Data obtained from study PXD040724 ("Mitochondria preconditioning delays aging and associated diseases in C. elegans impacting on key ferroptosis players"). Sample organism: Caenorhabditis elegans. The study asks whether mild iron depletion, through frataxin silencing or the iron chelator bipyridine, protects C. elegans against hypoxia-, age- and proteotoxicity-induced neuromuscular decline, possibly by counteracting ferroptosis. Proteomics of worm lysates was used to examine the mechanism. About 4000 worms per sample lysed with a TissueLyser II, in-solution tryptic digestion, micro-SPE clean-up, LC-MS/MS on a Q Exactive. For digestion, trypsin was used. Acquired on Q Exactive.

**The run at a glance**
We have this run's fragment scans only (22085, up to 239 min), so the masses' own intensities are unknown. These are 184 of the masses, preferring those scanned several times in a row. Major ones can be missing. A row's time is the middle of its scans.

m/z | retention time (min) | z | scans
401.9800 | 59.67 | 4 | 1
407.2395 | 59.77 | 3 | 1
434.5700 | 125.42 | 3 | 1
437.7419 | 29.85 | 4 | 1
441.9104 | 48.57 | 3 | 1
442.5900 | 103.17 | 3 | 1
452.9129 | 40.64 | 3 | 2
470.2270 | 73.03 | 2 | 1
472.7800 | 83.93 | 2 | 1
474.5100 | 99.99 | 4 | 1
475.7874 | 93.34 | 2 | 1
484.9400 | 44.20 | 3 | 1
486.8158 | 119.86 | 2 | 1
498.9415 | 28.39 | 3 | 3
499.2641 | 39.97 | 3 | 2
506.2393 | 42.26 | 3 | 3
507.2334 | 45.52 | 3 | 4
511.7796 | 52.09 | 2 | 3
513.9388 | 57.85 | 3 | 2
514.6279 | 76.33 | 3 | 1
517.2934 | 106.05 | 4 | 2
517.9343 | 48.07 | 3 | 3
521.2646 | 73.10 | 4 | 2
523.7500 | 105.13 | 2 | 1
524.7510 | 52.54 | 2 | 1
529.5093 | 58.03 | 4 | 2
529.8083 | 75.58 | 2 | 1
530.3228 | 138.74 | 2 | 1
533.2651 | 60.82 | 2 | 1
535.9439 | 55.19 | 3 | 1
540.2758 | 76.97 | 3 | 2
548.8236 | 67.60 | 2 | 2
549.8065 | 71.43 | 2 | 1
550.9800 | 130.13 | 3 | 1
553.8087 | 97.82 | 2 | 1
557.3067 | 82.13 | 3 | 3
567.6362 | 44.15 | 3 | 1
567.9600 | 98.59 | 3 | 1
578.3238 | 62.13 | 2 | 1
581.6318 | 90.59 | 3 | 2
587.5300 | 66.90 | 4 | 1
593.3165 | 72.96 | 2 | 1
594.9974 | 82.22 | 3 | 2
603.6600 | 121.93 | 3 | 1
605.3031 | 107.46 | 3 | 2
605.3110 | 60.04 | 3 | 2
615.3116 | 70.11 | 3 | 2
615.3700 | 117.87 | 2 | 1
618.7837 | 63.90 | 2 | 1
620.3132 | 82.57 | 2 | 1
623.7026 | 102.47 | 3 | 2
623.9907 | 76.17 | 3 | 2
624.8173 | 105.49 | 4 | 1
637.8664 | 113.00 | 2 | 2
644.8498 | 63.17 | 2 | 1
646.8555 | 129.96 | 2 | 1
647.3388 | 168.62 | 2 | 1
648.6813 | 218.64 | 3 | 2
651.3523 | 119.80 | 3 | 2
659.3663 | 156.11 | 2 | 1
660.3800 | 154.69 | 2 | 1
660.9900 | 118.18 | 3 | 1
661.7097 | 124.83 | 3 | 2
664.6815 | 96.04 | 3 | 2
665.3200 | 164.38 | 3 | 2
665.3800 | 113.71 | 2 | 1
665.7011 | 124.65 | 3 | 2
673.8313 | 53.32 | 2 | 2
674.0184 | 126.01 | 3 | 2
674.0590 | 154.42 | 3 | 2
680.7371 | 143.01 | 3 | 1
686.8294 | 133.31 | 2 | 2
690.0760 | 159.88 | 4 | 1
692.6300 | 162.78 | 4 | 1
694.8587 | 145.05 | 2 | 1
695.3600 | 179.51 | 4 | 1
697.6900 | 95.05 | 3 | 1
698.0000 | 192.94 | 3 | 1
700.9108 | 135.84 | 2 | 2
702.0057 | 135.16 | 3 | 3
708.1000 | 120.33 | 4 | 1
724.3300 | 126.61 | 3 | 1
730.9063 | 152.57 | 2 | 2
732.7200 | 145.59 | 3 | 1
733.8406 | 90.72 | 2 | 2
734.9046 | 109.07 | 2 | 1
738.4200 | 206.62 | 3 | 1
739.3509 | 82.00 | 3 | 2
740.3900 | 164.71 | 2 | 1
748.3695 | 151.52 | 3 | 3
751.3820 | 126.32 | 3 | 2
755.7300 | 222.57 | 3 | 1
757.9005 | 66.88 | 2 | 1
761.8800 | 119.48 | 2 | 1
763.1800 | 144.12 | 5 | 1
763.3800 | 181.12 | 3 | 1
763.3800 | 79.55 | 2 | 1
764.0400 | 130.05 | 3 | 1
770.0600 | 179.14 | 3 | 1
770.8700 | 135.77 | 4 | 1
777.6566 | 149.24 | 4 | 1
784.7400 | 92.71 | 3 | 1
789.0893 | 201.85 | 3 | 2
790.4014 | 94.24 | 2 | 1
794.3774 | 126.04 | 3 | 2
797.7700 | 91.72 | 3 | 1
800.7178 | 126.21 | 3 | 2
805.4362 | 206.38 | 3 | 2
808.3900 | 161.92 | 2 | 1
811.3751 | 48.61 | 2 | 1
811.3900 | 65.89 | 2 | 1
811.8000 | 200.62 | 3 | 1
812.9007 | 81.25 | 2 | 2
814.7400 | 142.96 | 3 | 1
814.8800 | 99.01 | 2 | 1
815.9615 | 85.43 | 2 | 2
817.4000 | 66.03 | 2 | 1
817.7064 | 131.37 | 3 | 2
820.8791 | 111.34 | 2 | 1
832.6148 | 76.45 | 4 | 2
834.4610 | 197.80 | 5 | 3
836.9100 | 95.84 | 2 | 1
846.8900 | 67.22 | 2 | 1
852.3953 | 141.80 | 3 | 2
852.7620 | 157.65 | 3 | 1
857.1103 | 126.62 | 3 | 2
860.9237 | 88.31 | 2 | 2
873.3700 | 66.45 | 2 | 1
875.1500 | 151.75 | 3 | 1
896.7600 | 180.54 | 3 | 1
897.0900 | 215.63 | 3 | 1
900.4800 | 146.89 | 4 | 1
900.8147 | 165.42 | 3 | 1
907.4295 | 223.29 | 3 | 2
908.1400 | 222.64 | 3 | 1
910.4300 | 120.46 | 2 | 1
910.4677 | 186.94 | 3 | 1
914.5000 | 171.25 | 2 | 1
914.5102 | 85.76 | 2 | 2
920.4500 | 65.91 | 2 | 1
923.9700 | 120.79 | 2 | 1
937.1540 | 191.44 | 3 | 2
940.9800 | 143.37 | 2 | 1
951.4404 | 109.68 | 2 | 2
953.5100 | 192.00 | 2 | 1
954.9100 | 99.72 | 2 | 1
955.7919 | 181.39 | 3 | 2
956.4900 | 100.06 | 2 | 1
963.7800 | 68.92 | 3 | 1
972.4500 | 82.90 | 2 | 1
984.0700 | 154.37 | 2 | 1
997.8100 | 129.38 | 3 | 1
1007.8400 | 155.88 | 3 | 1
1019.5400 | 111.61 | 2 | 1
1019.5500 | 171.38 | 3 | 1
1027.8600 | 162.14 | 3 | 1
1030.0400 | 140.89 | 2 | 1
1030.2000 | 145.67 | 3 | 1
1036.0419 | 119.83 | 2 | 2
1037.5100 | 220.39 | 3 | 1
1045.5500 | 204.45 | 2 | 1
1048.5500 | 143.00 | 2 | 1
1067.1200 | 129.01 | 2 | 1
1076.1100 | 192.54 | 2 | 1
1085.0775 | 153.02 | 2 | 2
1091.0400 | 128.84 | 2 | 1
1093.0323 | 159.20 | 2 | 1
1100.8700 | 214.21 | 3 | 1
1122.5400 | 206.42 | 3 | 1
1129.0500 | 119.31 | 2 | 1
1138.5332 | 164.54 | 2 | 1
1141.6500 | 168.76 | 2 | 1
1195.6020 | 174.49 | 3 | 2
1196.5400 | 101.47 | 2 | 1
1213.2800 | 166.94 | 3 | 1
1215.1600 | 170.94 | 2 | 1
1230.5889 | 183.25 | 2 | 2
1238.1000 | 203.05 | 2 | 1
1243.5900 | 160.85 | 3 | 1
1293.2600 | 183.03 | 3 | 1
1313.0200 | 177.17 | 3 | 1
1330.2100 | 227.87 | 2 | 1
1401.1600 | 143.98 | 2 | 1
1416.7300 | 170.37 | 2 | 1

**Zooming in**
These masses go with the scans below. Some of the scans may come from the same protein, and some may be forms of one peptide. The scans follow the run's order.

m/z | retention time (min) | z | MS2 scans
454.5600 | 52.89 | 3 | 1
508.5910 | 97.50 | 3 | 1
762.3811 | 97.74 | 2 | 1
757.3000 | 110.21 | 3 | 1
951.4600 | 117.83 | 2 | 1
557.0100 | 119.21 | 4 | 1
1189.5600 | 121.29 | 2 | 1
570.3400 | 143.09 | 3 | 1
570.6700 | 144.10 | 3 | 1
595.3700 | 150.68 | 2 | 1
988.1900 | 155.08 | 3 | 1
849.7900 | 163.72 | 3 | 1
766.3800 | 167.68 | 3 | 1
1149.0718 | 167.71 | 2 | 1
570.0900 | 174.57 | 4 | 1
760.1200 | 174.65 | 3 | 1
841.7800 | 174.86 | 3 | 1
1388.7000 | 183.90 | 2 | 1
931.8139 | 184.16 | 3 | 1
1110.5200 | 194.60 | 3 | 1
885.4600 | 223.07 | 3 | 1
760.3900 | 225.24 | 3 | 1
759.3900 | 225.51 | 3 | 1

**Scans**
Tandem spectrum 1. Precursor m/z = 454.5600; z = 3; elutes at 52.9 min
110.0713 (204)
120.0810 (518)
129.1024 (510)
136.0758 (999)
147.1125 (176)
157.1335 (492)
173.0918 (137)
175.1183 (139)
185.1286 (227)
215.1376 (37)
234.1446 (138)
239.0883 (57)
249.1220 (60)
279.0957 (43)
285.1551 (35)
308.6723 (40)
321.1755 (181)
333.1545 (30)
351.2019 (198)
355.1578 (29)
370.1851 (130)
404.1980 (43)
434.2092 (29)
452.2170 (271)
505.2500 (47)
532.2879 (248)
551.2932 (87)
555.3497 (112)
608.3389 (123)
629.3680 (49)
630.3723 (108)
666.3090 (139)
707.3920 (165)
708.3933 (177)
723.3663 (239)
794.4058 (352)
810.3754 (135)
Fragment assignments: no ion series assigned
Peptide: not identified

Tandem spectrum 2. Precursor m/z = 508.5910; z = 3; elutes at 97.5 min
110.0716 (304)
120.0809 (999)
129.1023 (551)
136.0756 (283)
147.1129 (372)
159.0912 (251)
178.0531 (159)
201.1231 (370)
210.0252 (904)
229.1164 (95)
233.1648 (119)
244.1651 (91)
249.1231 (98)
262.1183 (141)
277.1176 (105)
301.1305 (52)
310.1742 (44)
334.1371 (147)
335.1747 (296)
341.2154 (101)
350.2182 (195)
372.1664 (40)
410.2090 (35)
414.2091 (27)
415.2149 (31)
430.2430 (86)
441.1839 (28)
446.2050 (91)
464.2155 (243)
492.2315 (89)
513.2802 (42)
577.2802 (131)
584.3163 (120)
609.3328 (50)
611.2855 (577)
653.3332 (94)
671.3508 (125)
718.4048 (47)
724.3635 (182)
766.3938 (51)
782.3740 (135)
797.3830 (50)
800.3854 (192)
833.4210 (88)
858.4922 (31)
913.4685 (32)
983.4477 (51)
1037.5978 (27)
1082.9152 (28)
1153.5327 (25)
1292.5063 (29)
Fragment assignments: 147.1129 [y1], 335.1747 [y3], 464.2155 [y4], 611.2855 [y5], 724.3635 [y6], 350.2182 [b3], 513.2802 [b4], 584.3163 [b5], 671.3508 [b6], 800.3854 [b7], 913.4685 [b8], 129.1023 [y1-H2O], 446.2050 [y4-H2O], 653.3332 [b6-H2O], 782.3740 [b7-H2O], 249.1231 [int(FE-CO)], 277.1176 [int(FE)], 301.1305 [int(HY)], 334.1371 [int(FEG)], 372.1664 [int(HYA)], 414.2091 [int(LHY)], 110.0716 [Imm-H], 120.0809 [Imm-F], 136.0756 [Imm-Y]
Peptide: VLHYASELFEGMK
Estimated confidence: 0.99
Source protein: Branched-chain-amino-acid aminotransferase, cytosolic (bcat-1, P54688)

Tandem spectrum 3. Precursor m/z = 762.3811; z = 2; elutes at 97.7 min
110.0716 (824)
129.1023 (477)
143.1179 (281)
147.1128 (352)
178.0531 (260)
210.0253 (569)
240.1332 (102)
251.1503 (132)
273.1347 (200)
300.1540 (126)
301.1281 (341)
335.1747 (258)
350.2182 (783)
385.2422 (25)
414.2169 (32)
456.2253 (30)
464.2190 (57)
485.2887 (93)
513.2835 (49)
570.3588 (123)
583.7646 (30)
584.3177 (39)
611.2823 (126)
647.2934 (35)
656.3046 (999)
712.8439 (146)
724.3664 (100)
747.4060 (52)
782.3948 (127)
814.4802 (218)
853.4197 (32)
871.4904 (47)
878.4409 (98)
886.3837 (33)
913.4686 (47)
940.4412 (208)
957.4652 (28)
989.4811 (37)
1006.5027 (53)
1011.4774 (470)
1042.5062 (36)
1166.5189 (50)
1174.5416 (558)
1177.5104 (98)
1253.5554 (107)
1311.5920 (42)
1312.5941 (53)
The same neutral mass as scan 2, in a different charge state and at about the same time. Recurring here: scan 2's b4, b5, b8, y1, y3, y4, y5 and y6.
Fragment assignments: 147.1128 [y1], 335.1747 [y3], 464.2190 [y4], 611.2823 [y5], 724.3664 [y6], 853.4197 [y7], 940.4412 [y8], 1011.4774 [y9], 1174.5416 [y10], 1311.5920 [y11], 656.3046 [y11^2+], 712.8439 [y12^2+], 350.2182 [b3], 513.2835 [b4], 584.3177 [b5], 913.4686 [b8], 129.1023 [y1-H2O], 647.2934 [y11-H2O^2+], 485.2887 [a4], 251.1503 [int(LH)], 273.1347 [int(HY-CO)], 301.1281 [int(HY)], 110.0716 [Imm-H], 1312.5941 [y11 iso1]
Peptide: VLHYASELFEGMK
Estimated confidence: 0.99
Source protein: Branched-chain-amino-acid aminotransferase, cytosolic (bcat-1, P54688)

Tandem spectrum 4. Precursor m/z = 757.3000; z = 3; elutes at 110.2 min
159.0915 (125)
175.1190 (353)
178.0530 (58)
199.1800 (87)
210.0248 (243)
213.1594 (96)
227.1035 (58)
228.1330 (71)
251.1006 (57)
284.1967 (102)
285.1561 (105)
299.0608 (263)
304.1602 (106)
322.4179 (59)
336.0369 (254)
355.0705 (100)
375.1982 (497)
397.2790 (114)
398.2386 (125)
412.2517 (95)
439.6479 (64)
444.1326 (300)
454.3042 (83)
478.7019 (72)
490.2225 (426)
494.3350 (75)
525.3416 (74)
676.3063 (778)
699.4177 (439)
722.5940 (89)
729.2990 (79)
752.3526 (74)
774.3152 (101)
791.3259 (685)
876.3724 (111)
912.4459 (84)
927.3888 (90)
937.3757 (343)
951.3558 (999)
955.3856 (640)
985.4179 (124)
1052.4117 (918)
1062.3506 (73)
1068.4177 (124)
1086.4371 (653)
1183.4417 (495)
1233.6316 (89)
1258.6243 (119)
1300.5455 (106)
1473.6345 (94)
Fragment assignments: 175.1190 [y1], 304.1602 [y2], 375.1982 [y3], 490.2225 [y4], 676.3063 [y5], 791.3259 [y6], 951.3558 [y7], 1052.4117 [y8], 1183.4417 [y9], 955.3856 [b8], 1086.4371 [b9], 774.3152 [b7-H2O], 937.3757 [b8-H2O], 1068.4177 [b9-H2O], 159.0915 [Imm-W]
Peptide: FGHTYADYMMTC(+57.02)DWDAER at M+1
Estimated confidence: 0.99
Source protein: Branched-chain-amino-acid aminotransferase, cytosolic (bcat-1, P54688)

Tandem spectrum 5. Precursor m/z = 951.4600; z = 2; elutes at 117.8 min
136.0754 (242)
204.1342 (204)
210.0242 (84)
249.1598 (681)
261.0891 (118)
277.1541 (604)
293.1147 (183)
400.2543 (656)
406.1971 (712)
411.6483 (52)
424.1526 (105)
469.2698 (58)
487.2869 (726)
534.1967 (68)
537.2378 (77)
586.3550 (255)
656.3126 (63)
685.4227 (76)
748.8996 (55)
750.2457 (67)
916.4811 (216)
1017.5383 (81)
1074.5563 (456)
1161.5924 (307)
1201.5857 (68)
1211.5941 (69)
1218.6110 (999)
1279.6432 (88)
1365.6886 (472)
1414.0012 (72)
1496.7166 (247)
Fragment assignments: 204.1342 [y2], 400.2543 [y4], 487.2869 [y5], 586.3550 [y6], 685.4227 [y7], 1017.5383 [y10], 1074.5563 [y11], 1161.5924 [y12], 1218.6110 [y13], 1365.6886 [y14], 1496.7166 [y15], 277.1541 [b2], 406.1971 [b3], 537.2378 [b4], 1201.5857 [y13-NH3], 249.1598 [a2], 261.0891 [int(EM)], 293.1147 [int(YE)], 424.1526 [int(YEM)], 136.0754 [Imm-Y]
Peptide: LYEMFGSGTAC(+57.02)VVSPVGK
Estimated confidence: 0.99
Source protein: Branched-chain-amino-acid aminotransferase, cytosolic (bcat-1, P54688)

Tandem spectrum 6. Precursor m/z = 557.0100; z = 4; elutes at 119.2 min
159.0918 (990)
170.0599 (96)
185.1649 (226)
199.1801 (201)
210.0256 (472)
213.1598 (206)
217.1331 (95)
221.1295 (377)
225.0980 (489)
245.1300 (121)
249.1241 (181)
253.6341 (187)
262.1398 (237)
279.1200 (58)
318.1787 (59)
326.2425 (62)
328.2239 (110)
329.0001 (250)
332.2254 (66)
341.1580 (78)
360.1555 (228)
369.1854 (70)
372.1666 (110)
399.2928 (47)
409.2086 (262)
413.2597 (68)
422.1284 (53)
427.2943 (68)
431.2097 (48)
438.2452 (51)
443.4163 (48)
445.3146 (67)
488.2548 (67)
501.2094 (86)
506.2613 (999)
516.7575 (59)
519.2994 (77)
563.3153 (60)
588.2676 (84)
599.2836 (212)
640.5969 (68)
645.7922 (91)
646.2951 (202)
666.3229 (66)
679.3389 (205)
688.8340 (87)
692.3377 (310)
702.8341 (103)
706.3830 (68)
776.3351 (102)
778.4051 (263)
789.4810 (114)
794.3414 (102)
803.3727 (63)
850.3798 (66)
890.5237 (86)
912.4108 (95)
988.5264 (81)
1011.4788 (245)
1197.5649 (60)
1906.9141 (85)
Fragment assignments: 262.1398 [y2], 409.2086 [y3], 506.2613 [y4], 253.6341 [y4^2+], 692.3377 [y5], 225.0980 [b2], 372.1666 [b3], 501.2094 [b4], 776.3351 [b6], 645.7922 [b11^2+], 488.2548 [y4-H2O], 803.3727 [y6-H2O], 217.1331 [int(PF-CO)], 245.1300 [int(PF)], 360.1555 [int(PFD)], 431.2097 [int(WPF)], 159.0918 [Imm-W], 646.2951 [b11^2+ iso1]
Peptide: SHFEQFGKVDDIEWPFDK at M+1
Estimated confidence: 0.98
Source protein: RRM domain-containing protein (sqd-1, Q4W5P0)

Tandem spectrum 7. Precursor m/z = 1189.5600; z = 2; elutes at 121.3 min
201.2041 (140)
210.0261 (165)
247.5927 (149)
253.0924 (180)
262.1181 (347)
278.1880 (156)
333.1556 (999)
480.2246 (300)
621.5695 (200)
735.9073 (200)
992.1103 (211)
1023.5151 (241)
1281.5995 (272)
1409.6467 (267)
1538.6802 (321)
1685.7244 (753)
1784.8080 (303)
Fragment assignments: 1409.6467 [y13], 1538.6802 [y14], 1784.8080 [y16], 262.1181 [b2], 333.1556 [b3], 480.2246 [b4]
Peptide: NFAFIVFEEEESADKASSQTK at M+1
Estimated confidence: 0.90
Source protein: RRM domain-containing protein (sqd-1, Q4W5P0)

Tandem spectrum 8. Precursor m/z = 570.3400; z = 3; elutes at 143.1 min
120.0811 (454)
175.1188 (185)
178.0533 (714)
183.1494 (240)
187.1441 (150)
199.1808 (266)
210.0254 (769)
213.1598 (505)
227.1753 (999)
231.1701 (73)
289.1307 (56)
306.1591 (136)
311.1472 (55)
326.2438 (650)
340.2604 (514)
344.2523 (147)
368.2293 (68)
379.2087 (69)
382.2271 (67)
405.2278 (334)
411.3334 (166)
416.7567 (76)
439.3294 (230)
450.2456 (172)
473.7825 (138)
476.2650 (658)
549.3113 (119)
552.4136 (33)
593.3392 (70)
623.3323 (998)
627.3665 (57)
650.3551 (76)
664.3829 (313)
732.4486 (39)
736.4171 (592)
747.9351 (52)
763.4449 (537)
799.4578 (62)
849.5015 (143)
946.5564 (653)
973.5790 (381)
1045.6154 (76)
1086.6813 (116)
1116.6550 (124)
Fragment assignments: 175.1188 [y1], 306.1591 [y2], 405.2278 [y3], 476.2650 [y4], 623.3323 [y5], 736.4171 [y6], 849.5015 [y7], 946.5564 [y8], 473.7825 [y8^2+], 1045.6154 [y9], 1116.6550 [y10], 627.3665 [y11^2+], 747.9351 [y14^2+], 593.3392 [b6], 664.3829 [b7], 763.4449 [b8], 382.2271 [b8^2+], 973.5790 [b10], 289.1307 [y2-NH3], 187.1441 [a2], 199.1808 [int(LL-CO)], 227.1753 [int(LL)], 379.2087 [int(AVAH)], 120.0811 [Imm-F]
Peptide: LTAVAHAVPLLFAVMR
Estimated confidence: 0.90
Source protein: Glutathione transferase omega-1 (gsto-1, P34345)

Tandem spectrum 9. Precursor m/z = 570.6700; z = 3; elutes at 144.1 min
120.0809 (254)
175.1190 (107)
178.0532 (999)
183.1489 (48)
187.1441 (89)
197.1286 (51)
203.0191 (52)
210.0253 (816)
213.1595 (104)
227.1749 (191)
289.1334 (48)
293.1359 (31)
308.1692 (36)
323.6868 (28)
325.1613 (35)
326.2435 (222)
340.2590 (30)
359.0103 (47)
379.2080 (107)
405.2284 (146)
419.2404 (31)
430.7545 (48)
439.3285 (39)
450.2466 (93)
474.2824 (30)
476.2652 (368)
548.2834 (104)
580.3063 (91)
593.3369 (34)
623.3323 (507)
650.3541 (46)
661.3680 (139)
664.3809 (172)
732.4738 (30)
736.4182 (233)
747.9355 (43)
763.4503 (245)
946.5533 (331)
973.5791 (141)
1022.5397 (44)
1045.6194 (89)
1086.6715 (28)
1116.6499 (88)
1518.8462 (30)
Fragment assignments: 175.1190 [y1], 405.2284 [y3], 476.2652 [y4], 623.3323 [y5], 736.4182 [y6], 946.5533 [y8], 1045.6194 [y9], 1116.6499 [y10], 747.9355 [y14^2+], 593.3369 [b6], 664.3809 [b7], 763.4503 [b8], 430.7545 [b9^2+], 973.5791 [b10], 1086.6715 [b11], 289.1334 [y2-NH3], 197.1286 [b2-H2O], 323.6868 [b7-H2O^2+], 187.1441 [a2], 227.1749 [int(LL)], 308.1692 [int(VAH)], 379.2080 [int(AVAH)], 120.0809 [Imm-F]
Peptide: LTAVAHAVPLLFAVMR at M+1
Estimated confidence: 0.99
Source protein: Glutathione transferase omega-1 (gsto-1, P34345)

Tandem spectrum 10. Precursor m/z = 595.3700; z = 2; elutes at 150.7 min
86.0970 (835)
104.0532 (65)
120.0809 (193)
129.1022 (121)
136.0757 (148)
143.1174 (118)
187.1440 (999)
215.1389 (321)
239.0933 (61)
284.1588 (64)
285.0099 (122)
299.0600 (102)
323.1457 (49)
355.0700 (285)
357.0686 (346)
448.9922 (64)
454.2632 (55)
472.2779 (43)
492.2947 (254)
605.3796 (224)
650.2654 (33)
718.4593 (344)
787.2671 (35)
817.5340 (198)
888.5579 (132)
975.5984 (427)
Fragment assignments: 492.2947 [y4], 605.3796 [y5], 718.4593 [y6], 817.5340 [y7], 888.5579 [y8], 975.5984 [y9], 215.1389 [b2], 472.2779 [b5], 284.1588 [b3-H2O], 454.2632 [b5-H2O], 187.1440 [a2], 86.0970 [Imm-L/I], 120.0809 [Imm-F]
Peptide: TLSAVIIGFIR
Estimated confidence: 0.99
Source protein: riboflavin kinase (rfk-1, Q21918)

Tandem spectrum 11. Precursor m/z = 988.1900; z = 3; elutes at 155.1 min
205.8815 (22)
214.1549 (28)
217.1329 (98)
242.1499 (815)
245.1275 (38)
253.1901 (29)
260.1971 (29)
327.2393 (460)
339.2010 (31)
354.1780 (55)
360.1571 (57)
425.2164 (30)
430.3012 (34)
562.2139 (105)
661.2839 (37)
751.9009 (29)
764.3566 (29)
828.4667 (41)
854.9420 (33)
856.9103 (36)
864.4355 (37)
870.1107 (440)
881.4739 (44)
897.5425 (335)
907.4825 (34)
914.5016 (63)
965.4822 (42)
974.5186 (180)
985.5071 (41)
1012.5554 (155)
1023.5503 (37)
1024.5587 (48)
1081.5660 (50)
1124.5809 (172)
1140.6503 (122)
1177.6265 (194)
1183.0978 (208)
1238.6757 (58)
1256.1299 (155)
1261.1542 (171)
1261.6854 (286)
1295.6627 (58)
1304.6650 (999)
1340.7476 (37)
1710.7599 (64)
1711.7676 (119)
Fragment assignments: no ion series assigned
Peptide: unassigned

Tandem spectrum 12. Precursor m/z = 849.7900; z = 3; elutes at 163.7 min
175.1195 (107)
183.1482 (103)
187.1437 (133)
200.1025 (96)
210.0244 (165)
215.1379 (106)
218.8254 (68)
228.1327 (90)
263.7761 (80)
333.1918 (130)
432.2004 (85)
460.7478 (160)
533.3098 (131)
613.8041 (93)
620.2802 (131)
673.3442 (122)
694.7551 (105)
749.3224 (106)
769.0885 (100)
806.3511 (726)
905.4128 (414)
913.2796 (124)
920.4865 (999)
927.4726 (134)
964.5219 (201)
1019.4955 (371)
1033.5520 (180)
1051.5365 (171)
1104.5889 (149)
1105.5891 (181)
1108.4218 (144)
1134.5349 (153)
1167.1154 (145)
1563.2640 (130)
Fragment assignments: 175.1195 [y1], 920.4865 [y8], 460.7478 [y8^2+], 1033.5520 [y9], 1104.5889 [y10], 1167.1154 [y21^2+], 215.1379 [b2], 927.4726 [b17^2+], 187.1437 [a2], 1105.5891 [y10 iso1]
Peptide: TILLDSLDRMDAVAIPEGYVLSR
Estimated confidence: 0.90
Source protein: Monensin-resistant homolog 2 (mon-2, Q19338)

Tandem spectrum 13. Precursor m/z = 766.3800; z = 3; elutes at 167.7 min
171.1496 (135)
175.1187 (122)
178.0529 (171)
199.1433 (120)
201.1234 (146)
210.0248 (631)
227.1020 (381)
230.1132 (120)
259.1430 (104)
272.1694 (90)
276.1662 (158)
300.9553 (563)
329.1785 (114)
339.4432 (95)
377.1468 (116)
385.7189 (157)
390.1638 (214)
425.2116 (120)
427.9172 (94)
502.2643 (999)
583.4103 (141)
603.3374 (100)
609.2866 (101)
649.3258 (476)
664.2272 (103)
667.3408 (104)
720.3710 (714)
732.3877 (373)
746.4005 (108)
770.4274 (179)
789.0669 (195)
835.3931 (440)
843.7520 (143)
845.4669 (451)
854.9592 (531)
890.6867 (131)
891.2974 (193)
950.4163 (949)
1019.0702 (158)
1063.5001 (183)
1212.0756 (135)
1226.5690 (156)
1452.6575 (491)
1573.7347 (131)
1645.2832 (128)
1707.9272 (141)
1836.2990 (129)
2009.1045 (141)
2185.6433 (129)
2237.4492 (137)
Fragment assignments: 175.1187 [y1], 276.1662 [y2], 502.2643 [y4], 649.3258 [y5], 720.3710 [y6], 835.3931 [y7], 950.4163 [y8], 1063.5001 [y9], 1226.5690 [y10], 1452.6575 [y12], 199.1433 [b2], 732.3877 [b7], 845.4669 [b8], 259.1430 [y2-NH3], 171.1496 [a2], 227.1020 [int(PE)], 390.1638 [int(PEY)]
Peptide: VVIESGFIPEYLDDAFPETR
Estimated confidence: 0.99
Source protein: Glutathione transferase omega-1 (gsto-1, P34345)

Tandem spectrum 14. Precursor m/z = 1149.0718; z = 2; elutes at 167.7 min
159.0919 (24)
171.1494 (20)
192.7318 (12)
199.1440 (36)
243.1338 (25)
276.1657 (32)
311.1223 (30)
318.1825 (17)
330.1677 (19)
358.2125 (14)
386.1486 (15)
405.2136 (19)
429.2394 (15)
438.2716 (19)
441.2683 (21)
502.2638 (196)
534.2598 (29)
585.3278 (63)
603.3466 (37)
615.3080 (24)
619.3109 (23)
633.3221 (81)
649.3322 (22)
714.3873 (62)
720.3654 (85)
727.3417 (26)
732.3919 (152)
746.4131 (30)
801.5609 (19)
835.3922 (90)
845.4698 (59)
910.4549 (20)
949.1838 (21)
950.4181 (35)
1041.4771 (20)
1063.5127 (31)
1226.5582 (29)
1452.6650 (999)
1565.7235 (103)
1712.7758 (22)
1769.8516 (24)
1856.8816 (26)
Same neutral mass as scan 13, at another charge and at about the same time. Shared peaks include scan 13's y4, y5, y6, y7, y8, y9, y10 and y12.
Fragment assignments: 276.1657 [y2], 405.2136 [y3], 502.2638 [y4], 649.3322 [y5], 720.3654 [y6], 835.3922 [y7], 950.4181 [y8], 1063.5127 [y9], 1226.5582 [y10], 1452.6650 [y12], 1565.7235 [y13], 1769.8516 [y15], 1856.8816 [y16], 199.1440 [b2], 441.2683 [b4], 585.3278 [b6], 732.3919 [b7], 845.4698 [b8], 1041.4771 [y18-NH3^2+], 714.3873 [b7-H2O], 171.1494 [a2], 243.1338 [int(IE)], 318.1825 [int(GFI)], 330.1677 [int(IES)], 358.2125 [int(FIP)]
Peptide: VVIESGFIPEYLDDAFPETR
Estimated confidence: 0.99
Source protein: Glutathione transferase omega-1 (gsto-1, P34345)

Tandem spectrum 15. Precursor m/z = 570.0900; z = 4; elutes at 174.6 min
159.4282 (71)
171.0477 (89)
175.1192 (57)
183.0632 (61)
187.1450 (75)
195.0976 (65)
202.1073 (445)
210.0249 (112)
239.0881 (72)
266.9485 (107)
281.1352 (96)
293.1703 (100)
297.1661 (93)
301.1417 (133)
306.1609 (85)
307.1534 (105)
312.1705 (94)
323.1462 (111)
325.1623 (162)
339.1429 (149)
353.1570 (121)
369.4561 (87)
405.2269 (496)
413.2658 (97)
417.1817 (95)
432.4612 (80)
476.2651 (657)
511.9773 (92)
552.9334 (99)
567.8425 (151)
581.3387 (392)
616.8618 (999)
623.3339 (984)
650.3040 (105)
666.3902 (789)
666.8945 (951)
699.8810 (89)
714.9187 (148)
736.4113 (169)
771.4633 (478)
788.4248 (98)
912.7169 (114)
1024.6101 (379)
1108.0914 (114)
Compared with scan 8, this peptide measures about 568.33 Da heavier. Shared peaks include that scan's y1, y2, y3, y4, y5 and y6. Shifted by that mass, divided by the ion's charge: scan 8's b8^2+ to 666.3902 (b13^2+ here).
Fragment assignments: 175.1192 [y1], 306.1609 [y2], 405.2269 [y3], 476.2651 [y4], 623.3339 [y5], 312.1705 [y5^2+], 736.4113 [y6], 1024.6101 [b10], 581.3387 [b11^2+], 616.8618 [b12^2+], 666.3902 [b13^2+], 714.9187 [b14^2+], 771.4633 [b15^2+], 666.8945 [b13^2+ iso1]
Peptide: LLADRLTAVAHAVPLLFAVMR
Estimated confidence: 0.99
Source protein: Glutathione transferase omega-1 (gsto-1, P34345)

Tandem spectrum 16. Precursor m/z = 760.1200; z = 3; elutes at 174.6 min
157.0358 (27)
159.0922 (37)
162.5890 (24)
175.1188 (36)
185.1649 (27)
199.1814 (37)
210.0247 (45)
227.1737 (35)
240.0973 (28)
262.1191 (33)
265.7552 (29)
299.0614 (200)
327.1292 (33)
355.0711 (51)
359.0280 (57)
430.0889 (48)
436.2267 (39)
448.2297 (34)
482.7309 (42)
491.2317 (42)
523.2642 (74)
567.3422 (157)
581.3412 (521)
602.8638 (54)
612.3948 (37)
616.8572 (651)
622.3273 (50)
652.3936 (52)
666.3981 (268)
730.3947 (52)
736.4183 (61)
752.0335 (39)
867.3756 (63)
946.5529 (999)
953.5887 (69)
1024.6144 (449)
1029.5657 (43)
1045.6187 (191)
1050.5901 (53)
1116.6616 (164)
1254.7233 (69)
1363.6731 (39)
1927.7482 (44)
Fragment assignments: 175.1188 [y1], 736.4183 [y6], 946.5529 [y8], 1045.6187 [y9], 1116.6616 [y10], 227.1737 [b2], 953.5887 [b9], 1024.6144 [b10], 581.3412 [b11^2+], 616.8572 [b12^2+], 666.3981 [b13^2+], 199.1814 [a2]
Peptide: LLADRLTAVAHAVPLLFAVMR at M+1
Estimated confidence: 0.90
Source protein: Glutathione transferase omega-1 (gsto-1, P34345)

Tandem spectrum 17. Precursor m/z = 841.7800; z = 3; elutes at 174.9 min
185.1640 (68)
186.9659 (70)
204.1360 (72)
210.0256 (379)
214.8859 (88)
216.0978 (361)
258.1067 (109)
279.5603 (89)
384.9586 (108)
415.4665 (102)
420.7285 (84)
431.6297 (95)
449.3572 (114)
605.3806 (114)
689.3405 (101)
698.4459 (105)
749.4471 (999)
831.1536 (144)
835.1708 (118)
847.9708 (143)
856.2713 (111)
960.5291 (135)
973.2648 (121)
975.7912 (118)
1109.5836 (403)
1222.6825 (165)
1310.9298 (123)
Fragment assignments: 749.4471 [y6], 1109.5836 [y9], 1222.6825 [y10], 216.0978 [b2], 258.1067 [int(QE)]
Peptide: SQQEMIISSLLALC(+57.02)SIPHIQVR
Estimated confidence: 0.60
Other possibilities: other - 0.40
Source protein: Monensin-resistant homolog 2 (mon-2, Q19338), if the peptide is right

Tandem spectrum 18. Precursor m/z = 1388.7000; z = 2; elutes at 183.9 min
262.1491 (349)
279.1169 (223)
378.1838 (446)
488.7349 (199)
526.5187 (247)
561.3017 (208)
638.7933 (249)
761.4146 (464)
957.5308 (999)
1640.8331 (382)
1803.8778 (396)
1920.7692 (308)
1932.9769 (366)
Fragment assignments: 262.1491 [y2], 561.3017 [y5], 761.4146 [y7], 957.5308 [y9], 1640.8331 [y15], 1803.8778 [y16], 279.1169 [b2], 378.1838 [b3]
Peptide: MFVITGPVGAYYSTGFQPVSLLADSR
Estimated confidence: 0.90
Source protein: Branched-chain-amino-acid aminotransferase, cytosolic (bcat-1, P54688)

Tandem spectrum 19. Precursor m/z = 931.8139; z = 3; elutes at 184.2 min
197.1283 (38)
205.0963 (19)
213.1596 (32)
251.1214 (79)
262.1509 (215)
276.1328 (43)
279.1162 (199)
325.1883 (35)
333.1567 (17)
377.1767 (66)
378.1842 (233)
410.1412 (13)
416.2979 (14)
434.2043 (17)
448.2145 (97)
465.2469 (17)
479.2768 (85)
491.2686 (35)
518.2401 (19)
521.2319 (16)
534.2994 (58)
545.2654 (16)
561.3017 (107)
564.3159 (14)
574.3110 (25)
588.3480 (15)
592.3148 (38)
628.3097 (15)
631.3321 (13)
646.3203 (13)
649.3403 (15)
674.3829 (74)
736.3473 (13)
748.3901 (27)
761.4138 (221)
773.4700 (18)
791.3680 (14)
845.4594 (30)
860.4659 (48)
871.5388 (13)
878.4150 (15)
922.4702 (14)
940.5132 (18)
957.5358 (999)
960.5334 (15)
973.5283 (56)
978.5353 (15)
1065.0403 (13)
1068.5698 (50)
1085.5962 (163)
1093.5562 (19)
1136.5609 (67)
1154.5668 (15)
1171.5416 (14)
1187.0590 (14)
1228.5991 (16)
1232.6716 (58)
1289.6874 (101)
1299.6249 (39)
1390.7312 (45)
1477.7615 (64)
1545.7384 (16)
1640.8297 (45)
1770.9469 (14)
Fragment assignments: 262.1509 [y2], 377.1767 [y3], 448.2145 [y4], 561.3017 [y5], 674.3829 [y6], 761.4138 [y7], 957.5358 [y9], 479.2768 [y9^2+], 1085.5962 [y10], 1232.6716 [y11], 1289.6874 [y12], 1390.7312 [y13], 1477.7615 [y14], 1640.8297 [y15], 279.1162 [b2], 378.1842 [b3], 491.2686 [b4], 592.3148 [b5], 649.3403 [b6], 940.5132 [y9-NH3], 1068.5698 [y10-NH3], 534.2994 [y10-H2O^2+], 574.3110 [b5-H2O], 631.3321 [b6-H2O], 251.1214 [a2], 197.1283 [int(PV)], 205.0963 [int(GF)], 213.1596 [int(VI)], 276.1328 [int(FQ)], 325.1883 [int(QPV)], 333.1567 [int(GFQ)], 434.2043 [int(TGFQ)]
Peptide: MFVITGP(+15.99)VGAYYSTGFQPVSLLADSR at M+1
Estimated confidence: 0.99
Source protein: Branched-chain-amino-acid aminotransferase, cytosolic (bcat-1, P54688)

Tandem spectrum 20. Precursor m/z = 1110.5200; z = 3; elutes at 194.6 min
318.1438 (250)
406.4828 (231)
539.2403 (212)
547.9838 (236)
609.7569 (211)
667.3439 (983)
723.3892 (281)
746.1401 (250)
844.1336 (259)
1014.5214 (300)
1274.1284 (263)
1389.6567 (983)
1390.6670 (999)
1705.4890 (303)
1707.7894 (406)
Fragment assignments: 667.3439 [y5], 1014.5214 [y8], 1389.6567 [y11], 539.2403 [b5-NH3], 318.1438 [int(PGY)], 1390.6670 [y11 iso1]
Peptide: QAENLLANDFYAGSQPGYPDYLSFPFFEK at M+1
Estimated confidence: 0.35
Other possibilities: QAEN(+0.98)LLANDFYAGSQPGYPDYLSFPFFEK - 0.10; QAENLLAN(+0.98)DFYAGSQPGYPDYLSFPFFEK - 0.10; other - 0.45
Either deamidation, or the instrument picked a heavier isotope.
Source protein: Glutathione transferase omega-1 (gsto-1, P34345), if the peptide is right

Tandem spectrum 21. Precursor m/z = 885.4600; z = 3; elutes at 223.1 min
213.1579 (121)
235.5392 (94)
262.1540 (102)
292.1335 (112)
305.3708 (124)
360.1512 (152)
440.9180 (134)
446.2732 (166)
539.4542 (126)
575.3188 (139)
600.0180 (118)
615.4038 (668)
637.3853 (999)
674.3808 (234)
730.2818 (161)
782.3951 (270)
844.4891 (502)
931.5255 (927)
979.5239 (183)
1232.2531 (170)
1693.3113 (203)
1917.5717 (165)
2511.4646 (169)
Fragment assignments: 262.1540 [y2], 446.2732 [y4], 575.3188 [y5], 674.3808 [y6], 844.4891 [y8], 931.5255 [y9], 782.3951 [y14^2+], 213.1579 [b2]
Peptide: LVSSDFLQSIPFDC(+57.02)ISGLVEAISR at M+1
Estimated confidence: 0.90
Source protein: Monensin-resistant homolog 2 (mon-2, Q19338)

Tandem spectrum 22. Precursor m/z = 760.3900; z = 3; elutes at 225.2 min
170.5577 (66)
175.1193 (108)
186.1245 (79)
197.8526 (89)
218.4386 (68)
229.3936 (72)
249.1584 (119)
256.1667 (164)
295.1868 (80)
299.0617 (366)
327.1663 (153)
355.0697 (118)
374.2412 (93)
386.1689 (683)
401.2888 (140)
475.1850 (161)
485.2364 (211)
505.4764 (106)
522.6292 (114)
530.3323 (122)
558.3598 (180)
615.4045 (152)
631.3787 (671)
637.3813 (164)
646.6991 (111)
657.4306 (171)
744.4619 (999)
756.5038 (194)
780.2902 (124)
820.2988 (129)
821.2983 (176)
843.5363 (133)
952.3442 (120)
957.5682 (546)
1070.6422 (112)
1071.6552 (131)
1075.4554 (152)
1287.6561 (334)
Fragment assignments: 175.1193 [y1], 401.2888 [y3], 530.3323 [y4], 631.3787 [y5], 744.4619 [y6], 843.5363 [y7], 957.5682 [y8], 1070.6422 [y9], 256.1667 [b3], 1075.4554 [b10], 475.1850 [int(PDFD)]
Peptide: AALPDFDSEEMINVLTELLR at M+3
Estimated confidence: 0.99
Source protein: Branched-chain-amino-acid aminotransferase, cytosolic (bcat-1, P54688)

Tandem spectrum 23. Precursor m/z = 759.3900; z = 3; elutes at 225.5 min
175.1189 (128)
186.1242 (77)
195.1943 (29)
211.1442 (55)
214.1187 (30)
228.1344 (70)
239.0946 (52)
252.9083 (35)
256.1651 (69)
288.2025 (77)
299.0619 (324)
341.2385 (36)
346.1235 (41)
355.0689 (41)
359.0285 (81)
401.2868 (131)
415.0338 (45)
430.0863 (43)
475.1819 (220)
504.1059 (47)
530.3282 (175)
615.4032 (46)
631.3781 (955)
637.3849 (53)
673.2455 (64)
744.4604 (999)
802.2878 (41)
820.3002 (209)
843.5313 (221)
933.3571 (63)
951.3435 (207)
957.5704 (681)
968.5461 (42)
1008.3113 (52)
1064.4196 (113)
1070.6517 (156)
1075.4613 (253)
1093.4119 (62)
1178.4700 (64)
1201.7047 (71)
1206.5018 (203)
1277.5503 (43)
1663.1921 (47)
Fragment assignments: 175.1189 [y1], 288.2025 [y2], 401.2868 [y3], 530.3282 [y4], 631.3781 [y5], 744.4604 [y6], 843.5313 [y7], 957.5704 [y8], 1070.6517 [y9], 1201.7047 [y10], 256.1651 [b3], 1075.4613 [b10], 1206.5018 [b11], 186.1242 [int(NV-CO)], 211.1442 [int(LP)], 214.1187 [int(NV)], 228.1344 [int(IN)], 346.1235 [int(SEE)], 475.1819 [int(PDFD)]
Peptide: AALPDFDSEEMINVLTELLR
Estimated confidence: 0.99
Source protein: Branched-chain-amino-acid aminotransferase, cytosolic (bcat-1, P54688)

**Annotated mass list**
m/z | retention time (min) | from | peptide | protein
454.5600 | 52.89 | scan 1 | unknown | -
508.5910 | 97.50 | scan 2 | VLHYASELFEGMK | bcat-1
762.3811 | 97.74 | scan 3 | VLHYASELFEGMK | bcat-1
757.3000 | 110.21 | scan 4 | FGHTYADYMMTC(+57.02)DWDAER at M+1 | bcat-1
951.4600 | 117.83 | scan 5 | LYEMFGSGTAC(+57.02)VVSPVGK | bcat-1
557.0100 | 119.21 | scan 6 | SHFEQFGKVDDIEWPFDK at M+1 | sqd-1
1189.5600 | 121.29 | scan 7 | NFAFIVFEEEESADKASSQTK at M+1 | sqd-1
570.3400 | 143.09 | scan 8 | LTAVAHAVPLLFAVMR | gsto-1
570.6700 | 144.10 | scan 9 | LTAVAHAVPLLFAVMR at M+1 | gsto-1
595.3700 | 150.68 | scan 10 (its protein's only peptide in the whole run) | TLSAVIIGFIR | rfk-1 (rests on one peptide)
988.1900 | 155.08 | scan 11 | unknown | -
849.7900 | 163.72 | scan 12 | TILLDSLDRMDAVAIPEGYVLSR | mon-2
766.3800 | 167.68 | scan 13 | VVIESGFIPEYLDDAFPETR | gsto-1
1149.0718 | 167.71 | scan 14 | VVIESGFIPEYLDDAFPETR | gsto-1
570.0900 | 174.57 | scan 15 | LLADRLTAVAHAVPLLFAVMR | gsto-1
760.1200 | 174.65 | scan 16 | LLADRLTAVAHAVPLLFAVMR at M+1 | gsto-1
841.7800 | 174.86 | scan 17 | SQQEMIISSLLALC(+57.02)SIPHIQVR (uncertain) | mon-2, if the peptide is right
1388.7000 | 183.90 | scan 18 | MFVITGPVGAYYSTGFQPVSLLADSR | bcat-1
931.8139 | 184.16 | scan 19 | MFVITGP(+15.99)VGAYYSTGFQPVSLLADSR at M+1 | bcat-1
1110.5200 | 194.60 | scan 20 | QAENLLANDFYAGSQPGYPDYLSFPFFEK at M+1 (only a guess) | gsto-1, if the peptide is right
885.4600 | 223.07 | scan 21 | LVSSDFLQSIPFDC(+57.02)ISGLVEAISR at M+1 | mon-2
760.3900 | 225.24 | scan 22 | AALPDFDSEEMINVLTELLR at M+3 | bcat-1
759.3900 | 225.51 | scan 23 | AALPDFDSEEMINVLTELLR | bcat-1

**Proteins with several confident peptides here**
- Scans 2, 3, 4, 5, 18, 19, 22 and 23: 5 peptides of Branched-chain-amino-acid aminotransferase, cytosolic (bcat-1, P54688). These scans cover residues 72-89, 110-122, 150-169, 206-231 and 348-365 of its 415 residues.
- Scans 6 and 7: 2 peptides of RRM domain-containing protein (sqd-1, Q4W5P0). These scans cover residues 128-145 and 152-172 of its 308 residues.
- Scans 8, 9, 13, 14, 15 and 16: 3 peptides of Glutathione transferase omega-1 (gsto-1, P34345). These scans cover residues 82-101 and 115-135 of its 250 residues. Scan 20 may belong here too.
- Scans 12 and 21: 2 peptides of Monensin-resistant homolog 2 (mon-2, Q19338). These scans cover residues 458-480 and 906-929 of its 1646 residues. Scan 17 may belong here too.